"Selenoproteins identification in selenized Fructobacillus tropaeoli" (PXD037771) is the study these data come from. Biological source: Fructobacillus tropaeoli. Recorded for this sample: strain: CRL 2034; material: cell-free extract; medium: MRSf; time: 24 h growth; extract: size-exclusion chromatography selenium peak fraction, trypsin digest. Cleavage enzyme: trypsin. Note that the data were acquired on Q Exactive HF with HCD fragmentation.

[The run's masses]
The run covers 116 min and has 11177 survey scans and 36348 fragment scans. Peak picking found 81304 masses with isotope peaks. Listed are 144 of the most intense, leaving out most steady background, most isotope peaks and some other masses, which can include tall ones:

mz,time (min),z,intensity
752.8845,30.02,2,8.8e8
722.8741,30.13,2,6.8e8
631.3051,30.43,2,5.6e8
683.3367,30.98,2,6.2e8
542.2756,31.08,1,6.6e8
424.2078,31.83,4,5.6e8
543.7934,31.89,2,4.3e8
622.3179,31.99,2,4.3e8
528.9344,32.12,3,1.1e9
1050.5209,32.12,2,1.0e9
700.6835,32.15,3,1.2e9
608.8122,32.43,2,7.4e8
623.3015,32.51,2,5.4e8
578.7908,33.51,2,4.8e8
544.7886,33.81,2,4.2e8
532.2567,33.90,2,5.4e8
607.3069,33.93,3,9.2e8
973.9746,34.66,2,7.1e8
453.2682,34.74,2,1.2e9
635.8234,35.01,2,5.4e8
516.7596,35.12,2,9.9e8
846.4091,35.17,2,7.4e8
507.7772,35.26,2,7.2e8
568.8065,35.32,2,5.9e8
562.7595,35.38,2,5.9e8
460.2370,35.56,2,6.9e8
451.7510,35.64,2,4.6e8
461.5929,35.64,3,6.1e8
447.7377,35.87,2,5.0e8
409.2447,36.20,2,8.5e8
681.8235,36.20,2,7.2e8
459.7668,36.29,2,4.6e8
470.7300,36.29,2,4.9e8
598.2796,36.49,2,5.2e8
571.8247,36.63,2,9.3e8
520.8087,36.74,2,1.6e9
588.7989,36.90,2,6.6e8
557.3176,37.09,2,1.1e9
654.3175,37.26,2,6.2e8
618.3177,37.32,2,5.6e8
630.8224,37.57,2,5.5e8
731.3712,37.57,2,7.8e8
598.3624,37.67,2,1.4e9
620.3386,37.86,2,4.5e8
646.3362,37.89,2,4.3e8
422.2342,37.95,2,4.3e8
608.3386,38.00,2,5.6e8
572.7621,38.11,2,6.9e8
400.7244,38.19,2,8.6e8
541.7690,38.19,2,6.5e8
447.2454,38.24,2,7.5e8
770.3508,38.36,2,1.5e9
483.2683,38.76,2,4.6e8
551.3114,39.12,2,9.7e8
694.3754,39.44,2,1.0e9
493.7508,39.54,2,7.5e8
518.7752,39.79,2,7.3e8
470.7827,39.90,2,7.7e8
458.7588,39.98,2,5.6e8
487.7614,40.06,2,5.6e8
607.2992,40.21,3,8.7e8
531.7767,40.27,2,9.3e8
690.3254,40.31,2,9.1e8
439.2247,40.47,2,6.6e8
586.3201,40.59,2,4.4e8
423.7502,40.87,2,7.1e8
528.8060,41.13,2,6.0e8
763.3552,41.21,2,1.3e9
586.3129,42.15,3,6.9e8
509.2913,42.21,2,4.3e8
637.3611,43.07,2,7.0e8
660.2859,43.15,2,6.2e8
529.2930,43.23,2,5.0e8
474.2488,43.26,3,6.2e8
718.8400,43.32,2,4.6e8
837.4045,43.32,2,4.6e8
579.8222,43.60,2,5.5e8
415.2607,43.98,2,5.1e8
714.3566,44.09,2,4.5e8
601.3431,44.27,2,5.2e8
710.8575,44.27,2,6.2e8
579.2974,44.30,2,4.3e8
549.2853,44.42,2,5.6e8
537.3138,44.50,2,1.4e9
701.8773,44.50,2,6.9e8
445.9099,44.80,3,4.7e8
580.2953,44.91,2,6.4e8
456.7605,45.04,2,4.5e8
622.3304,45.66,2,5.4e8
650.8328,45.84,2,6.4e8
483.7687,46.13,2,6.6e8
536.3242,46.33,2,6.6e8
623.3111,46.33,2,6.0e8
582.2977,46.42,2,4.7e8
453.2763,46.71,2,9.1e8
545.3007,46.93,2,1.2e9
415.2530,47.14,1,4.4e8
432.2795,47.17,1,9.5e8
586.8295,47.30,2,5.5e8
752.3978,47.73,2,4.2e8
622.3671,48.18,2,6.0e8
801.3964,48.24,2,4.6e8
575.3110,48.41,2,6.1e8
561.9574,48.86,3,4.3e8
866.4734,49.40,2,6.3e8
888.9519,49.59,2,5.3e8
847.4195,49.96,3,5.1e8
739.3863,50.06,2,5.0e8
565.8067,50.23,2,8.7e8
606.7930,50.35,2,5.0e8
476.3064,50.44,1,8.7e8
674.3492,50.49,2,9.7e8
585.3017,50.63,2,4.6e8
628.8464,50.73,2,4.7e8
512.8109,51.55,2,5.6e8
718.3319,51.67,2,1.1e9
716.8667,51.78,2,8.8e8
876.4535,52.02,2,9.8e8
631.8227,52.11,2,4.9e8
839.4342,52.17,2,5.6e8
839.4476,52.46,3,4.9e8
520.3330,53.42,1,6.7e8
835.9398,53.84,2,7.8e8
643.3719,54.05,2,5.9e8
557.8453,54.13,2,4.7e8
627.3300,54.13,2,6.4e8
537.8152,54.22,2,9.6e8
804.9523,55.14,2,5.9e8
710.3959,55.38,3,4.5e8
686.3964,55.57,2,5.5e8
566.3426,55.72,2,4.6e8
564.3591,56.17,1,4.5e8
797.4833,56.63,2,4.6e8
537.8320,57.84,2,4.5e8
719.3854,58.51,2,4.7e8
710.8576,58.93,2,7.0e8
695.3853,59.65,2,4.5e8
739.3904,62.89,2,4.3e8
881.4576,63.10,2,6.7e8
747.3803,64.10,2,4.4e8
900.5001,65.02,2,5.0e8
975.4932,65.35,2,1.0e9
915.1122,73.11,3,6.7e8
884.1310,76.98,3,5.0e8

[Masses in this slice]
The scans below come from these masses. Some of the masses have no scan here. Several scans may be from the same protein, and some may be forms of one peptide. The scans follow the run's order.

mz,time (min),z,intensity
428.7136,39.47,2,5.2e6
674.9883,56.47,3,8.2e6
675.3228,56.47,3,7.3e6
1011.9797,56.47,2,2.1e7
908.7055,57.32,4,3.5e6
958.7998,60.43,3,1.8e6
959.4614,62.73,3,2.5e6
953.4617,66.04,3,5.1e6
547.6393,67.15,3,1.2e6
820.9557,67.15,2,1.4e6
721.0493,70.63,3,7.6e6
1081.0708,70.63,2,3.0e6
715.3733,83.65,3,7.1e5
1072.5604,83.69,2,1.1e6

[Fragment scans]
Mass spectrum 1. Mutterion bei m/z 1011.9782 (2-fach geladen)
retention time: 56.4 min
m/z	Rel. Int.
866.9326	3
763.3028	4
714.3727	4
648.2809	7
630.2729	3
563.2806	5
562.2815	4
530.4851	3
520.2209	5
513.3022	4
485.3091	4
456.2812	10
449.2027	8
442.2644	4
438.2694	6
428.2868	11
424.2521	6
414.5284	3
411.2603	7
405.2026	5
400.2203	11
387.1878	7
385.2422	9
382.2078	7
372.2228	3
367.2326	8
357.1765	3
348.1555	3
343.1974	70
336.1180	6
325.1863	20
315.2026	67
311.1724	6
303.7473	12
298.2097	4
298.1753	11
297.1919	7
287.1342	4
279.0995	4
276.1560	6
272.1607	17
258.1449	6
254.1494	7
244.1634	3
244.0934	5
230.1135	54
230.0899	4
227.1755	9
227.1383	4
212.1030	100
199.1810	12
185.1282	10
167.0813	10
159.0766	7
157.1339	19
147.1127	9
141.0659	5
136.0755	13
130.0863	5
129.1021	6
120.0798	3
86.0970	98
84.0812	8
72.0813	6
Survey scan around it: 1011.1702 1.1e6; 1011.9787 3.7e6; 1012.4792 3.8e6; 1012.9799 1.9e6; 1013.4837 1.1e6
Annotation: {"84.0812": "immonium K-NH3", "86.0970": "immonium L/I", "129.1021": "y(1)-H2O", "130.0863": "y(1)-NH3", "136.0755": "immonium Y", "141.0659": "b(2)-H2O", "147.1127": "y(1)", "157.1339": "int AI-CO", "159.0766": "b(2)", "185.1282": "int AI", "199.1810": "int IL-CO", "212.1030": "b(3)-H2O", "227.1755": "int IL", "230.1135": "b(3)", "244.0934": "int NE", "254.1494": "int SAI-H2O", "258.1449": "y(2)-H2O", "272.1607": "int SAI", "276.1560": "y(2)", "279.0995": "int YD", "298.2097": "int AIL", "315.2026": "a(4)", "325.1863": "b(4)-H2O", "336.1180": "int GYD", "343.1974": "b(4)", "357.1765": "int LNE", "385.2422": "int SAIL", "387.1878": "y(3)-H2O", "405.2026": "y(3)", "428.2868": "a(5)", "438.2694": "b(5)-H2O", "449.2027": "int LGYD", "456.2812": "b(5)", "485.3091": "a(6)", "513.3022": "b(6)", "520.2209": "y(4)", "630.2729": "y(5)-H2O", "648.2809": "y(5)", "763.3028": "y(6)"}
Hits:
  ASAILGYDLNELDQDEEK	near certain
From: Malonyl CoA-acyl carrier protein transacylase (R53137_KAKDMLNK_00840, A0ABM9MUP9)

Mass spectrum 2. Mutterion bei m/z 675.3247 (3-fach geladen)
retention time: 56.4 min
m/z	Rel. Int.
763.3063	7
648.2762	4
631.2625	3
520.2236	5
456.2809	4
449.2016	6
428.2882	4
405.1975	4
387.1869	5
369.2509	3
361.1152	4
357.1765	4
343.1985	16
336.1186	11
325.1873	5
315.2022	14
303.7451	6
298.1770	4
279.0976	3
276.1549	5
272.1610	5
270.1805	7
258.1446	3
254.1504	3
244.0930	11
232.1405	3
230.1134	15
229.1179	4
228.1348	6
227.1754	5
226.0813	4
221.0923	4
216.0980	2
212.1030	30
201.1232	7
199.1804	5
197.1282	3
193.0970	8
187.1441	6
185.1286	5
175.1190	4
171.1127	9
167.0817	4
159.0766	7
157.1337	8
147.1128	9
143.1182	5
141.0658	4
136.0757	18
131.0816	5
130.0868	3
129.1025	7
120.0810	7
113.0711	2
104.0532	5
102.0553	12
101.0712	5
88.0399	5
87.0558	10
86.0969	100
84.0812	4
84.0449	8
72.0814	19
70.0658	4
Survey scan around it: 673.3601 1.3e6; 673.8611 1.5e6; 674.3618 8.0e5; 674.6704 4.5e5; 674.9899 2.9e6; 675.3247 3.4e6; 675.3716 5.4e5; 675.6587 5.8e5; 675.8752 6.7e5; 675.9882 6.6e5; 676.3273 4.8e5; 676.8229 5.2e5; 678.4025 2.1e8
Annotation: {"84.0449": "immonium E-H2O", "84.0812": "immonium K-NH3", "86.0969": "immonium L/I", "87.0558": "immonium N", "88.0399": "immonium D", "101.0712": "immonium Q", "102.0553": "immonium E", "129.1025": "y(1)-H2O", "130.0868": "y(1)-NH3", "131.0816": "a(2)", "136.0757": "immonium Y", "141.0658": "b(2)-H2O", "143.1182": "int LG-CO", "147.1128": "y(1)", "157.1337": "int AI-CO", "159.0766": "b(2)", "171.1127": "int LG", "185.1286": "int AI", "193.0970": "int GY-CO", "199.1804": "int IL-CO", "201.1232": "int DL-CO", "212.1030": "b(3)-H2O", "216.0980": "int NE-CO", "221.0923": "int GY", "226.0813": "int NE-H2O", "227.1754": "int IL", "228.1348": "int LN", "229.1179": "int DL", "230.1134": "b(3)", "244.0930": "int NE", "254.1504": "int SAI-H2O", "258.1446": "y(2)-H2O", "272.1610": "int SAI", "276.1549": "y(2)", "279.0976": "int YD", "315.2022": "a(4)", "325.1873": "b(4)-H2O", "336.1186": "int GYD", "343.1985": "b(4)", "357.1765": "int LNE", "387.1869": "y(3)-H2O", "405.1975": "y(3)", "428.2882": "a(5)", "449.2016": "int LGYD", "456.2809": "b(5)", "520.2236": "y(4)", "631.2625": "y(5)-NH3", "648.2762": "y(5)", "763.3063": "y(6)"}
Hits:
  ASAILGYDLNELDQDEEK via the M+1 peak	near certain
From: Malonyl CoA-acyl carrier protein transacylase (R53137_KAKDMLNK_00840, A0ABM9MUP9)

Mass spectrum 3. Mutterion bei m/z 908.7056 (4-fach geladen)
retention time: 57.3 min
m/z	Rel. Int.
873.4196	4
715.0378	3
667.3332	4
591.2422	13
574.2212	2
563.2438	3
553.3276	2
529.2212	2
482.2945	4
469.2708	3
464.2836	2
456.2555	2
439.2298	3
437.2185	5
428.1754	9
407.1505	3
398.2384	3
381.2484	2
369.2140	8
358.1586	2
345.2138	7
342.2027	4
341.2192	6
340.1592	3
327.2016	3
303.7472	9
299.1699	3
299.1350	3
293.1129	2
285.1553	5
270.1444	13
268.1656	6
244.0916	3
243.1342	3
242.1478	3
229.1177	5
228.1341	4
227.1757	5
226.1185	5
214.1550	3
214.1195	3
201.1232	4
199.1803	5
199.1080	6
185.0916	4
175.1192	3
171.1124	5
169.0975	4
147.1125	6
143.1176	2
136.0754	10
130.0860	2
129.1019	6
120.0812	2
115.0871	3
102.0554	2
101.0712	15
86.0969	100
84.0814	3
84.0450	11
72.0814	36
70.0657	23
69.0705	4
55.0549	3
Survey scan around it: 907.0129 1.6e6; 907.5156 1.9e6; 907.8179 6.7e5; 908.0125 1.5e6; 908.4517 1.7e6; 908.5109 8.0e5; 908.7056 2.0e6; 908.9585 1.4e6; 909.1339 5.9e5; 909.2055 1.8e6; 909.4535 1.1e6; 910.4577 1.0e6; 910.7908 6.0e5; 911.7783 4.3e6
Annotation: {"70.0657": "immonium P", "72.0814": "immonium V", "84.0450": "immonium E-H2O", "84.0814": "immonium K-NH3", "86.0969": "immonium L/I", "101.0712": "immonium Q", "102.0554": "immonium E", "129.1019": "y(1)-H2O", "130.0860": "y(1)-NH3", "136.0754": "immonium Y", "147.1125": "y(1)", "169.0975": "int AP", "171.1124": "int PT-CO", "185.0916": "b(2)", "199.1080": "int PT", "199.1803": "int LI-CO", "214.1195": "int NV", "214.1550": "int QL-CO", "226.1185": "int PQ", "227.1757": "int LI", "228.1341": "int VQ", "229.1177": "y(4)-NH3^2", "242.1478": "int QL", "243.1342": "int IE", "244.0916": "int NE", "293.1129": "int EY", "299.1350": "b(3)", "327.2016": "y(3)-H2O", "340.1592": "int PQGG", "341.2192": "int VQL", "342.2027": "int IDI", "345.2138": "y(3)", "358.1586": "int DIE", "428.1754": "b(4)", "437.2185": "y(8)^2", "439.2298": "int PQGGV", "529.2212": "int PSTNE", "563.2438": "a(5)", "574.2212": "b(5)-NH3", "591.2422": "b(5)", "873.4196": "y(8)"}
Hits:
  PSNEYPQGGVIDIEAPIHASNVQLIDPSTNEPTK via the M+1 peak	long shot

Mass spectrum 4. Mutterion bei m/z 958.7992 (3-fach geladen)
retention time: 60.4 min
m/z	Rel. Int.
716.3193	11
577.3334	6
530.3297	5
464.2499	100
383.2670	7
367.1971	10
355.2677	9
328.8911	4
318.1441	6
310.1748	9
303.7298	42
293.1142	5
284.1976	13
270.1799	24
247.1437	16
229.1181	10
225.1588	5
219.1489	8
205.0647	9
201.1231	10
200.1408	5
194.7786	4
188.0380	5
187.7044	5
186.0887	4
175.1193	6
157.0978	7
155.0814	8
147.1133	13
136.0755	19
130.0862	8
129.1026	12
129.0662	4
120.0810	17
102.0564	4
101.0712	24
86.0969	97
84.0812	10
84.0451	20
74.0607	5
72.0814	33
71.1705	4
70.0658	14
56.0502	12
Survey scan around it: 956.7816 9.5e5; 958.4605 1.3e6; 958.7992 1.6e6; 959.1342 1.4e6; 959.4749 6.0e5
Annotation: {"70.0658": "immonium P", "72.0814": "immonium V", "74.0607": "y(1)^2", "84.0451": "immonium E-H2O", "84.0812": "immonium K-NH3", "86.0969": "immonium L/I", "101.0712": "immonium Q", "102.0564": "immonium E", "120.0810": "immonium F", "129.0662": "int AG", "129.1026": "a(2)", "130.0862": "y(1)-NH3", "136.0755": "immonium Y", "147.1133": "y(1)", "155.0814": "int PG", "157.0978": "b(2)", "186.0887": "int GQ", "201.1231": "int DL-CO", "205.0647": "int GM(+15.99)", "229.1181": "int DL", "270.1799": "b(3)", "284.1976": "int GLL", "293.1142": "int YE", "310.1748": "y(2)", "318.1441": "int PGY", "355.2677": "a(4)", "367.1971": "y(3)", "383.2670": "b(4)", "464.2499": "y(4)", "530.3297": "b(5)", "577.3334": "y(5)"}
Hits:
  VGLLFNGQGSQQAGM(+15.99)GTDLYENLPGYK via the M+1 peak	very likely
From: Malonyl CoA-acyl carrier protein transacylase (R53137_KAKDMLNK_00840, A0ABM9MUP9)

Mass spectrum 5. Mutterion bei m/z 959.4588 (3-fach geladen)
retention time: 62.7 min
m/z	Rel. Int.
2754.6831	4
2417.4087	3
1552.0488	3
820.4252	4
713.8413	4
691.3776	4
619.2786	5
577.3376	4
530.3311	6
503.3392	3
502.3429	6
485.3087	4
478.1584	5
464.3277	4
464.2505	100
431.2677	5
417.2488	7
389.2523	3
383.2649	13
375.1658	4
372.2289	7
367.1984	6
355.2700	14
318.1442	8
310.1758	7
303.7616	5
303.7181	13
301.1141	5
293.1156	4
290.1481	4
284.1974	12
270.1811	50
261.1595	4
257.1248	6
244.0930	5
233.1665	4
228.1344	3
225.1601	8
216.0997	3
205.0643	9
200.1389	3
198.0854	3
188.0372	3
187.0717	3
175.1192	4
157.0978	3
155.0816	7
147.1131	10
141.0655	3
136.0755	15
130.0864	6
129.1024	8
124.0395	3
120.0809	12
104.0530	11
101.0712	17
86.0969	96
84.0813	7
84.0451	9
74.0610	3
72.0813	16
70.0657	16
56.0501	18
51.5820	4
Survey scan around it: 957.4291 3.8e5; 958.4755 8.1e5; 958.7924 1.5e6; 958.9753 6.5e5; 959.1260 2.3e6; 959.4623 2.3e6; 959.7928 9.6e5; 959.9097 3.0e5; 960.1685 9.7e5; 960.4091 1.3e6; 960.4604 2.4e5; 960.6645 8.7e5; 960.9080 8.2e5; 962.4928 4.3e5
Annotation: {"70.0657": "immonium P", "72.0813": "immonium V", "74.0610": "y(1)^2", "84.0451": "immonium E-H2O", "84.0813": "immonium K-NH3", "86.0969": "immonium L/I", "101.0712": "immonium Q", "104.0530": "immonium M", "120.0809": "immonium F", "129.1024": "a(2)", "130.0864": "y(1)-NH3", "136.0755": "immonium Y", "147.1131": "y(1)", "155.0816": "int PG", "157.0978": "b(2)", "198.0854": "int SQ-H2O", "200.1389": "int NL-CO", "205.0643": "int GM(+15.99)", "216.0997": "int SQ", "228.1344": "int NL", "233.1665": "int LF-CO", "244.0930": "int EN", "257.1248": "int QQ", "261.1595": "int LF", "270.1811": "b(3)", "284.1974": "int GLL", "293.1156": "int YE", "301.1141": "int N(+0.98)GQ", "310.1758": "y(2)", "318.1442": "int PGY", "355.2700": "a(4)", "367.1984": "y(3)", "383.2649": "b(4)", "431.2677": "int GLLF", "464.2505": "y(4)", "502.3429": "a(5)", "530.3311": "b(5)", "577.3376": "y(5)", "691.3776": "y(6)", "820.4252": "y(7)"}
Hits:
  VGLLFN(+0.98)GQGSQQAGM(+15.99)GTDLYENLPGYK via the M+2 peak	likely
  VGLLFNGQGSQQ(+0.98)AGM(+15.99)GTDLYENLPGYK via the M+2 peak	long shot
From: Malonyl CoA-acyl carrier protein transacylase (R53137_KAKDMLNK_00840, A0ABM9MUP9), if the peptide is right

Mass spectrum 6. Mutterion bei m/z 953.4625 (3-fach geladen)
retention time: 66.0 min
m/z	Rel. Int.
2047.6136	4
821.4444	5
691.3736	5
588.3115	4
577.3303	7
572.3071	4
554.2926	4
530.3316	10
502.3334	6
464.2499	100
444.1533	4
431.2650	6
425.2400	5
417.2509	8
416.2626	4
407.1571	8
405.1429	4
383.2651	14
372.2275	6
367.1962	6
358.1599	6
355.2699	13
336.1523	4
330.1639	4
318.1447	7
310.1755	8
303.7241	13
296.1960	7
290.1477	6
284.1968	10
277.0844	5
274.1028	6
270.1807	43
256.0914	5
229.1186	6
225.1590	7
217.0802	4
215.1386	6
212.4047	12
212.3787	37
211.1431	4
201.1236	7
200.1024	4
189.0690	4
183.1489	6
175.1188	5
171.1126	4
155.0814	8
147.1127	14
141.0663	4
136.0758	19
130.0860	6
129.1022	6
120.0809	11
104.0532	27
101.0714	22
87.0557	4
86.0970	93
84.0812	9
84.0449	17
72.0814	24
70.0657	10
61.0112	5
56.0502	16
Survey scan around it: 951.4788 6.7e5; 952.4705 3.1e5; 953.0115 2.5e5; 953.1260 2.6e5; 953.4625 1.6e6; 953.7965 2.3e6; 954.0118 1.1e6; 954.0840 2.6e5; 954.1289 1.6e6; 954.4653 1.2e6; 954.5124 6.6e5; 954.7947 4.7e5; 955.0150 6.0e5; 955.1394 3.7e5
Annotation: {"70.0657": "immonium P", "72.0814": "immonium V", "84.0449": "immonium E-H2O", "84.0812": "immonium K-NH3", "86.0970": "immonium L/I", "87.0557": "immonium N", "101.0714": "immonium Q", "104.0532": "immonium M", "120.0809": "immonium F", "129.1022": "a(2)", "130.0860": "y(1)-NH3", "136.0758": "immonium Y", "147.1127": "y(1)", "155.0814": "int PG", "171.1126": "int GL", "183.1489": "int LP-CO", "189.0690": "int GM", "200.1024": "int QA", "201.1236": "int DL-CO", "211.1431": "int LP", "217.0802": "int TD", "229.1186": "int DL", "256.0914": "int GTD-H2O", "270.1807": "b(3)", "274.1028": "int GTD", "284.1968": "int GLL", "310.1755": "y(2)", "318.1447": "int PGY", "330.1639": "int TDL", "355.2699": "a(4)", "367.1962": "y(3)", "383.2651": "b(4)", "405.1429": "int MGTD", "407.1571": "int YEN", "431.2650": "int GLLF", "464.2499": "y(4)", "530.3316": "b(5)", "577.3303": "y(5)", "691.3736": "y(6)"}
Hits:
  VGLLFN(+0.98)GQGSQQAGMGTDLYENLPGYK	likely
  VGLLFNGQGSQQ(+0.98)AGMGTDLYENLPGYK	long shot
From: Malonyl CoA-acyl carrier protein transacylase (R53137_KAKDMLNK_00840, A0ABM9MUP9), if the peptide is right

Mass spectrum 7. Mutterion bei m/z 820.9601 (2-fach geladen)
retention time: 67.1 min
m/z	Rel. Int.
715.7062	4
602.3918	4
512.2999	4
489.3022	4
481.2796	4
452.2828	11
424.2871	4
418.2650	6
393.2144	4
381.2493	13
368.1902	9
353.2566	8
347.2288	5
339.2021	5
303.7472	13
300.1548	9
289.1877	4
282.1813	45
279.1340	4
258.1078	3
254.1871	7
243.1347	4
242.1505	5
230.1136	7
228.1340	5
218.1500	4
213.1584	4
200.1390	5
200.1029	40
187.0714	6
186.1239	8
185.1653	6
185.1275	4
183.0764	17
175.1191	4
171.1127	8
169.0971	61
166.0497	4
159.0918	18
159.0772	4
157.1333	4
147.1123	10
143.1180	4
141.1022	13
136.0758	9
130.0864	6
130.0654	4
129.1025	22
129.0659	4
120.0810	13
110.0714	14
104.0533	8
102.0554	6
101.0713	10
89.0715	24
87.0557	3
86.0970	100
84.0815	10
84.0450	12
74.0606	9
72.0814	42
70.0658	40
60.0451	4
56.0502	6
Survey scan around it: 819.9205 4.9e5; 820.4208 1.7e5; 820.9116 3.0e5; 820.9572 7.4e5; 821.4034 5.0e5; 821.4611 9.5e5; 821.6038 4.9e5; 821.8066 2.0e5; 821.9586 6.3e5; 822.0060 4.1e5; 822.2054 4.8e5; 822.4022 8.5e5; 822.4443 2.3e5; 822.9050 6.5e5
Annotation: {"60.0451": "immonium S", "70.0658": "immonium P", "72.0814": "immonium V", "84.0450": "immonium Q-NH3", "84.0815": "immonium K-NH3", "86.0970": "immonium L/I", "101.0713": "immonium Q", "104.0533": "immonium M", "129.1025": "y(1)-H2O", "130.0864": "y(1)-NH3", "147.1123": "y(1)", "183.0764": "b(2)-NH3", "200.1029": "b(2)", "230.1136": "int AAS", "258.1078": "int DAA", "282.1813": "int PAI", "347.2288": "y(3)", "368.1902": "b(4)", "381.2493": "int PAIV", "418.2650": "y(4)", "452.2828": "int PAIVA", "481.2796": "b(5)", "489.3022": "y(5)", "602.3918": "y(6)"}
Hits:
  AQPAIVAMDAALAASLK	very likely
From: Malonyl CoA-acyl carrier protein transacylase (R53137_KAKDMLNK_00840, A0ABM9MUP9)

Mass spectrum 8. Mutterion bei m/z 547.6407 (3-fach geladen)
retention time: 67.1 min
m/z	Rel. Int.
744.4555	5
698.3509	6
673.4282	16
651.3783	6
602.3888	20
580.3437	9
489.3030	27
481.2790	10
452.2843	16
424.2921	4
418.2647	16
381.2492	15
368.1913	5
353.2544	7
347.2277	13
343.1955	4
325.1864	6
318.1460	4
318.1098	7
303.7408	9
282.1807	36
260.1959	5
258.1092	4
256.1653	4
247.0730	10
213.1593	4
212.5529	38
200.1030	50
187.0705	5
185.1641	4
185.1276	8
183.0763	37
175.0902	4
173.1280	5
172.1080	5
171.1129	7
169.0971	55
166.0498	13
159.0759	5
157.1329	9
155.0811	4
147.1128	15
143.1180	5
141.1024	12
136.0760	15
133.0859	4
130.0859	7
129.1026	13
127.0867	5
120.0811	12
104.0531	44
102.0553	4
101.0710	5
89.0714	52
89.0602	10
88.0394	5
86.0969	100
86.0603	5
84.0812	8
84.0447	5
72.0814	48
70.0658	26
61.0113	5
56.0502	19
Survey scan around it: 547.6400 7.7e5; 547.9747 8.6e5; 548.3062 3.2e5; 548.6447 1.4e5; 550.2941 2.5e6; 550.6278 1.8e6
The same neutral mass as scan 7, at another charge and at about the same time. Recurring here: that scan's b(2), b(4), b(5), y(1), y(3), y(4), y(5) and y(6).
Annotation: {"70.0658": "immonium P", "72.0814": "immonium V", "84.0447": "immonium Q-NH3", "84.0812": "immonium K-NH3", "86.0969": "immonium L/I", "88.0394": "immonium D", "101.0710": "immonium Q", "104.0531": "immonium M", "129.1026": "y(1)-H2O", "130.0859": "y(1)-NH3", "141.1024": "int PA-CO", "143.1180": "int VA-CO", "147.1128": "y(1)", "157.1329": "int AI-CO", "159.0759": "int AS", "169.0971": "int PA", "171.1129": "int VA", "172.1080": "a(2)", "183.0763": "b(2)-NH3", "185.1276": "int AI", "185.1641": "int IV-CO", "187.0705": "int DA", "200.1030": "b(2)", "213.1593": "int IV", "247.0730": "int MD", "256.1653": "int AAL", "258.1092": "int DAA", "260.1959": "y(2)", "282.1807": "int PAI", "318.1098": "int AMD", "343.1955": "int LAAS", "347.2277": "y(3)", "368.1913": "b(4)", "381.2492": "int PAIV", "418.2647": "y(4)", "452.2843": "int PAIVA", "481.2790": "b(5)", "489.3030": "y(5)", "580.3437": "b(6)", "602.3888": "y(6)", "651.3783": "b(7)", "673.4282": "y(7)", "744.4555": "y(8)"}
Hits:
  AQPAIVAMDAALAASLK	near certain
From: Malonyl CoA-acyl carrier protein transacylase (R53137_KAKDMLNK_00840, A0ABM9MUP9)

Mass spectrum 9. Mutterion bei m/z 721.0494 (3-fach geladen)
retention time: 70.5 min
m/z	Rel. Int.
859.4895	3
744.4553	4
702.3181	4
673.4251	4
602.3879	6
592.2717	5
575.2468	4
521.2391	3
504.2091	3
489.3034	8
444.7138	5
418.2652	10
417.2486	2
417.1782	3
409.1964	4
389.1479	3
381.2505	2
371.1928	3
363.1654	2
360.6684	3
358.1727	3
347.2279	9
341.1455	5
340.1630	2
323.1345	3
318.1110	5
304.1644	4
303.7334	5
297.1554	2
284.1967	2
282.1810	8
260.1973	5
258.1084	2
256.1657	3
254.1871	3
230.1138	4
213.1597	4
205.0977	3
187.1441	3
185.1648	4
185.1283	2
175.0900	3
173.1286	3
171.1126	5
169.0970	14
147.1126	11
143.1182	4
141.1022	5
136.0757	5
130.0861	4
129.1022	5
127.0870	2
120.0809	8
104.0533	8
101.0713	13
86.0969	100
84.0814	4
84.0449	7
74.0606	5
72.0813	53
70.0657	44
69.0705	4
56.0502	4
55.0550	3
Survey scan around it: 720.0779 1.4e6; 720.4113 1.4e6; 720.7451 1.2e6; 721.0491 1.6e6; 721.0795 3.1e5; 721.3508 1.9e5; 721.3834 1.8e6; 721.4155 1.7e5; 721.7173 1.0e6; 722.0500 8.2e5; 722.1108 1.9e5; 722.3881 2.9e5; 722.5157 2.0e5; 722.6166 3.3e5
Compared with scan 7, this peptide measures about 520.22 Da heavier. Recurring here: that scan's y(1), y(3), y(4), y(5) and y(6).
Annotation: {"70.0657": "immonium P", "72.0813": "immonium V", "74.0606": "y(1)^2", "84.0449": "immonium Q-NH3", "84.0814": "immonium K-NH3", "86.0969": "immonium L/I", "101.0713": "a(1)", "104.0533": "immonium M", "129.1022": "y(1)-H2O", "130.0861": "y(1)-NH3", "136.0757": "immonium Y", "141.1022": "int PA-CO", "143.1182": "int VA-CO", "147.1126": "y(1)", "169.0970": "int PA", "171.1126": "int VA", "185.1283": "int AI", "185.1648": "int IV-CO", "213.1597": "int IV", "230.1138": "b(2)", "256.1657": "int AAL", "258.1084": "int DAA", "260.1973": "y(2)", "282.1810": "int PAI", "284.1967": "int AIV", "297.1554": "int AQP", "318.1110": "int AMD", "340.1630": "b(3)-H2O", "341.1455": "b(3)-NH3", "347.2279": "y(3)", "358.1727": "b(3)", "363.1654": "int QYA", "371.1928": "int DAAL", "381.2505": "int PAIV", "389.1479": "int AMDA", "417.1782": "int VAMD", "418.2652": "y(4)", "489.3034": "y(5)", "504.2091": "b(4)-NH3", "521.2391": "b(4)", "575.2468": "b(5)-NH3", "592.2717": "b(5)", "602.3879": "y(6)", "673.4251": "y(7)", "702.3181": "b(6)-H2O", "744.4553": "y(8)", "859.4895": "y(9)"}
Hits:
  QTQYAQPAIVAMDAALAASLK	near certain
From: Malonyl CoA-acyl carrier protein transacylase (R53137_KAKDMLNK_00840, A0ABM9MUP9)

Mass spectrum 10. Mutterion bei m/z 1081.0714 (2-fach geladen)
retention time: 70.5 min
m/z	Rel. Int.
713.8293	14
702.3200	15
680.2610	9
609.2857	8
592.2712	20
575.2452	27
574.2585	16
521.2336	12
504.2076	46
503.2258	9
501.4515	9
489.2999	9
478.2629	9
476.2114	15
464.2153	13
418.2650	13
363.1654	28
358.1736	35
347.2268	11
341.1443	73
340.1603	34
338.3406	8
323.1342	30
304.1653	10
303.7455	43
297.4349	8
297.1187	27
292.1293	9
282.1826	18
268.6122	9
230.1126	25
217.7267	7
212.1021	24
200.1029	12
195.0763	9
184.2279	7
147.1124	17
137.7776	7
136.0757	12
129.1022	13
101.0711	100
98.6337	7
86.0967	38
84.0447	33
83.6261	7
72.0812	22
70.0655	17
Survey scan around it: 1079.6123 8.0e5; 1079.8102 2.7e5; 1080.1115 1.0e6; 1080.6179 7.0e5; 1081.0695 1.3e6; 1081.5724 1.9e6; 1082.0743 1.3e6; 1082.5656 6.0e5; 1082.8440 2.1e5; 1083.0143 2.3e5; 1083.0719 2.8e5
Same neutral mass as scan 9, at another charge and at about the same time. Recurring here: scan 9's b(2), b(3), b(4), b(5), y(1), y(3), y(4) and y(5).
Annotation: {"70.0655": "immonium P", "72.0812": "immonium V", "84.0447": "immonium Q-NH3", "86.0967": "immonium L/I", "101.0711": "a(1)", "129.1022": "y(1)-H2O", "136.0757": "immonium Y", "147.1124": "y(1)", "200.1029": "int AQ", "212.1021": "b(2)-H2O", "230.1126": "b(2)", "282.1826": "int PAI", "292.1293": "int QY", "340.1603": "b(3)-H2O", "341.1443": "b(3)-NH3", "347.2268": "y(3)", "358.1736": "b(3)", "363.1654": "int QYA", "418.2650": "y(4)", "464.2153": "int TQYA", "489.2999": "y(5)", "503.2258": "b(4)-H2O", "504.2076": "b(4)-NH3", "521.2336": "b(4)", "574.2585": "b(5)-H2O", "575.2452": "b(5)-NH3", "592.2712": "b(5)", "702.3200": "b(6)-H2O"}
Hits:
  QTQYAQPAIVAMDAALAASLK	very likely
From: Malonyl CoA-acyl carrier protein transacylase (R53137_KAKDMLNK_00840, A0ABM9MUP9)

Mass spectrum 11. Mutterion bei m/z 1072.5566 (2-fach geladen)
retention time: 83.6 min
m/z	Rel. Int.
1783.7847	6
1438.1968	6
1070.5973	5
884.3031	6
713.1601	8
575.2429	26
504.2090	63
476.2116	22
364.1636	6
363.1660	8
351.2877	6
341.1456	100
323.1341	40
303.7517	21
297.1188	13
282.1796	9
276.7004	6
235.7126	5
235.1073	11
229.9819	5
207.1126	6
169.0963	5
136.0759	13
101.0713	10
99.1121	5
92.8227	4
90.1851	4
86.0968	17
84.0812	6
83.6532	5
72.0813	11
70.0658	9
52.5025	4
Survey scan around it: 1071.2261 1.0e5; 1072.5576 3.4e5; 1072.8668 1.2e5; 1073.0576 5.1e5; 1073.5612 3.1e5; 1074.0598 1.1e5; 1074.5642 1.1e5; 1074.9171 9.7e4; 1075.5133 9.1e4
Compared with scan 9, the neutral mass is about 17.03 Da lighter. Moved by the same mass: scan 9's b(3) to 341.1456, b(4) to 504.2090, b(5) to 575.2429.
Annotation: {"70.0658": "immonium P", "72.0813": "immonium V", "84.0812": "immonium K-NH3", "86.0968": "immonium L/I", "101.0713": "immonium Q", "136.0759": "immonium Y", "169.0963": "int PA", "207.1126": "int YA-CO", "235.1073": "int YA", "282.1796": "int PAI", "323.1341": "b(3)-H2O", "341.1456": "b(3)", "363.1660": "int QYA", "476.2116": "a(4)", "504.2090": "b(4)", "575.2429": "b(5)"}
Hits:
  (-17.03)-QTQYAQPAIVAMDAALAASLK	toss-up
From: Malonyl CoA-acyl carrier protein transacylase (R53137_KAKDMLNK_00840, A0ABM9MUP9), if the peptide is right

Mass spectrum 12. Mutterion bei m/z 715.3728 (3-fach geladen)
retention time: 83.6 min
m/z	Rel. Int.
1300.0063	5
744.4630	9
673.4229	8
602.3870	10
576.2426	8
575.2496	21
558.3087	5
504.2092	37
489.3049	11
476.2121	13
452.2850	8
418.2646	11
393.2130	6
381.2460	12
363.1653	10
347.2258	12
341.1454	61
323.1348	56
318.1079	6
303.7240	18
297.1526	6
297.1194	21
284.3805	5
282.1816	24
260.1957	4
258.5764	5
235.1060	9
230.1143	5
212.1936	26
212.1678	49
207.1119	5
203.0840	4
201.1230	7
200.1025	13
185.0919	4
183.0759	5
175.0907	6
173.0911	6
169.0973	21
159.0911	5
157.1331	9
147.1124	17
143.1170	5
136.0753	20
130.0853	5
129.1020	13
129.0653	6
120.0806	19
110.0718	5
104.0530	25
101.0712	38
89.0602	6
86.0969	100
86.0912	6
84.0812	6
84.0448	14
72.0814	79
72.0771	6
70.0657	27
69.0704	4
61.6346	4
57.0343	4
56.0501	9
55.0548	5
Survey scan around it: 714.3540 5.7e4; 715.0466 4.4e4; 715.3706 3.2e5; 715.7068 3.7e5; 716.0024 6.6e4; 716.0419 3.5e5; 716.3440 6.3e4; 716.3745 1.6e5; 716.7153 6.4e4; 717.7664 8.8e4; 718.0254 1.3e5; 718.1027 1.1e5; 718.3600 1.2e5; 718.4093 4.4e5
Against scan 9, the neutral mass is about 17.03 Da lighter. The peaks in common include scan 9's y(1), y(2), y(3), y(4), y(5), y(6), y(7) and y(8). Moved by the same mass: scan 9's b(3) to 341.1454, b(4) to 504.2092, b(5) to 575.2496.
Annotation: {"70.0657": "immonium P", "72.0814": "immonium V", "84.0448": "a(1)", "84.0812": "immonium K-NH3", "86.0969": "immonium L/I", "101.0712": "immonium Q", "104.0530": "immonium M", "129.1020": "y(1)-H2O", "130.0853": "y(1)-NH3", "136.0753": "immonium Y", "147.1124": "y(1)", "169.0973": "int PA", "175.0907": "int AM-CO", "185.0919": "a(2)", "200.1025": "int AQ", "201.1230": "y(4)-NH3^2", "203.0840": "int AM", "207.1119": "int YA-CO", "230.1143": "int TQ", "235.1060": "int YA", "260.1957": "y(2)", "282.1816": "int PAI", "323.1348": "b(3)-H2O", "341.1454": "b(3)", "347.2258": "y(3)", "363.1653": "int QYA", "418.2646": "y(4)", "452.2850": "int PAIVA", "476.2121": "a(4)", "489.3049": "y(5)", "504.2092": "b(4)", "575.2496": "b(5)", "602.3870": "y(6)", "673.4229": "y(7)", "744.4630": "y(8)"}
Hits:
  (-17.03)-QTQYAQPAIVAMDAALAASLK	near certain
From: Malonyl CoA-acyl carrier protein transacylase (R53137_KAKDMLNK_00840, A0ABM9MUP9)

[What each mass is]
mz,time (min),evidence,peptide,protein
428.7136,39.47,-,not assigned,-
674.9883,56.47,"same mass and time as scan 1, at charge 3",ASAILGYDLNELDQDEEK,Malonyl CoA-acyl carrier protein transacylase (A0ABM9MUP9)
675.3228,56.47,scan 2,ASAILGYDLNELDQDEEK via the M+1 peak,Malonyl CoA-acyl carrier protein transacylase (A0ABM9MUP9)
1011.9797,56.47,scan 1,ASAILGYDLNELDQDEEK,Malonyl CoA-acyl carrier protein transacylase (A0ABM9MUP9)
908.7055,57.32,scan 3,PSNEYPQGGVIDIEAPIHASNVQLIDPSTNEPTK via the M+1 peak (only a guess),-
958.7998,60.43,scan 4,VGLLFNGQGSQQAGM(+15.99)GTDLYENLPGYK via the M+1 peak,Malonyl CoA-acyl carrier protein transacylase (A0ABM9MUP9)
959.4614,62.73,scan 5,VGLLFN(+0.98)GQGSQQAGM(+15.99)GTDLYENLPGYK via the M+2 peak (uncertain),"Malonyl CoA-acyl carrier protein transacylase (A0ABM9MUP9), if the peptide is right"
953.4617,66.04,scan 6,VGLLFN(+0.98)GQGSQQAGMGTDLYENLPGYK (uncertain),"Malonyl CoA-acyl carrier protein transacylase (A0ABM9MUP9), if the peptide is right"
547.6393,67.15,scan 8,AQPAIVAMDAALAASLK,Malonyl CoA-acyl carrier protein transacylase (A0ABM9MUP9)
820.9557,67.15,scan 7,AQPAIVAMDAALAASLK,Malonyl CoA-acyl carrier protein transacylase (A0ABM9MUP9)
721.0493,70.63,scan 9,QTQYAQPAIVAMDAALAASLK,Malonyl CoA-acyl carrier protein transacylase (A0ABM9MUP9)
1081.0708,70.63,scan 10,QTQYAQPAIVAMDAALAASLK,Malonyl CoA-acyl carrier protein transacylase (A0ABM9MUP9)
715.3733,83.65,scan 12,(-17.03)-QTQYAQPAIVAMDAALAASLK,Malonyl CoA-acyl carrier protein transacylase (A0ABM9MUP9)
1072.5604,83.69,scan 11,(-17.03)-QTQYAQPAIVAMDAALAASLK (uncertain),"Malonyl CoA-acyl carrier protein transacylase (A0ABM9MUP9), if the peptide is right"

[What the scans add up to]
- Scans 1, 2, 4, 7, 8, 9, 10 and 12: 4 peptides of Malonyl CoA-acyl carrier protein transacylase (R53137_KAKDMLNK_00840, A0ABM9MUP9). These scans cover residues 3-29, 35-52 and 55-75 of its 313 residues. Scans 5, 6 and 11 may belong here too.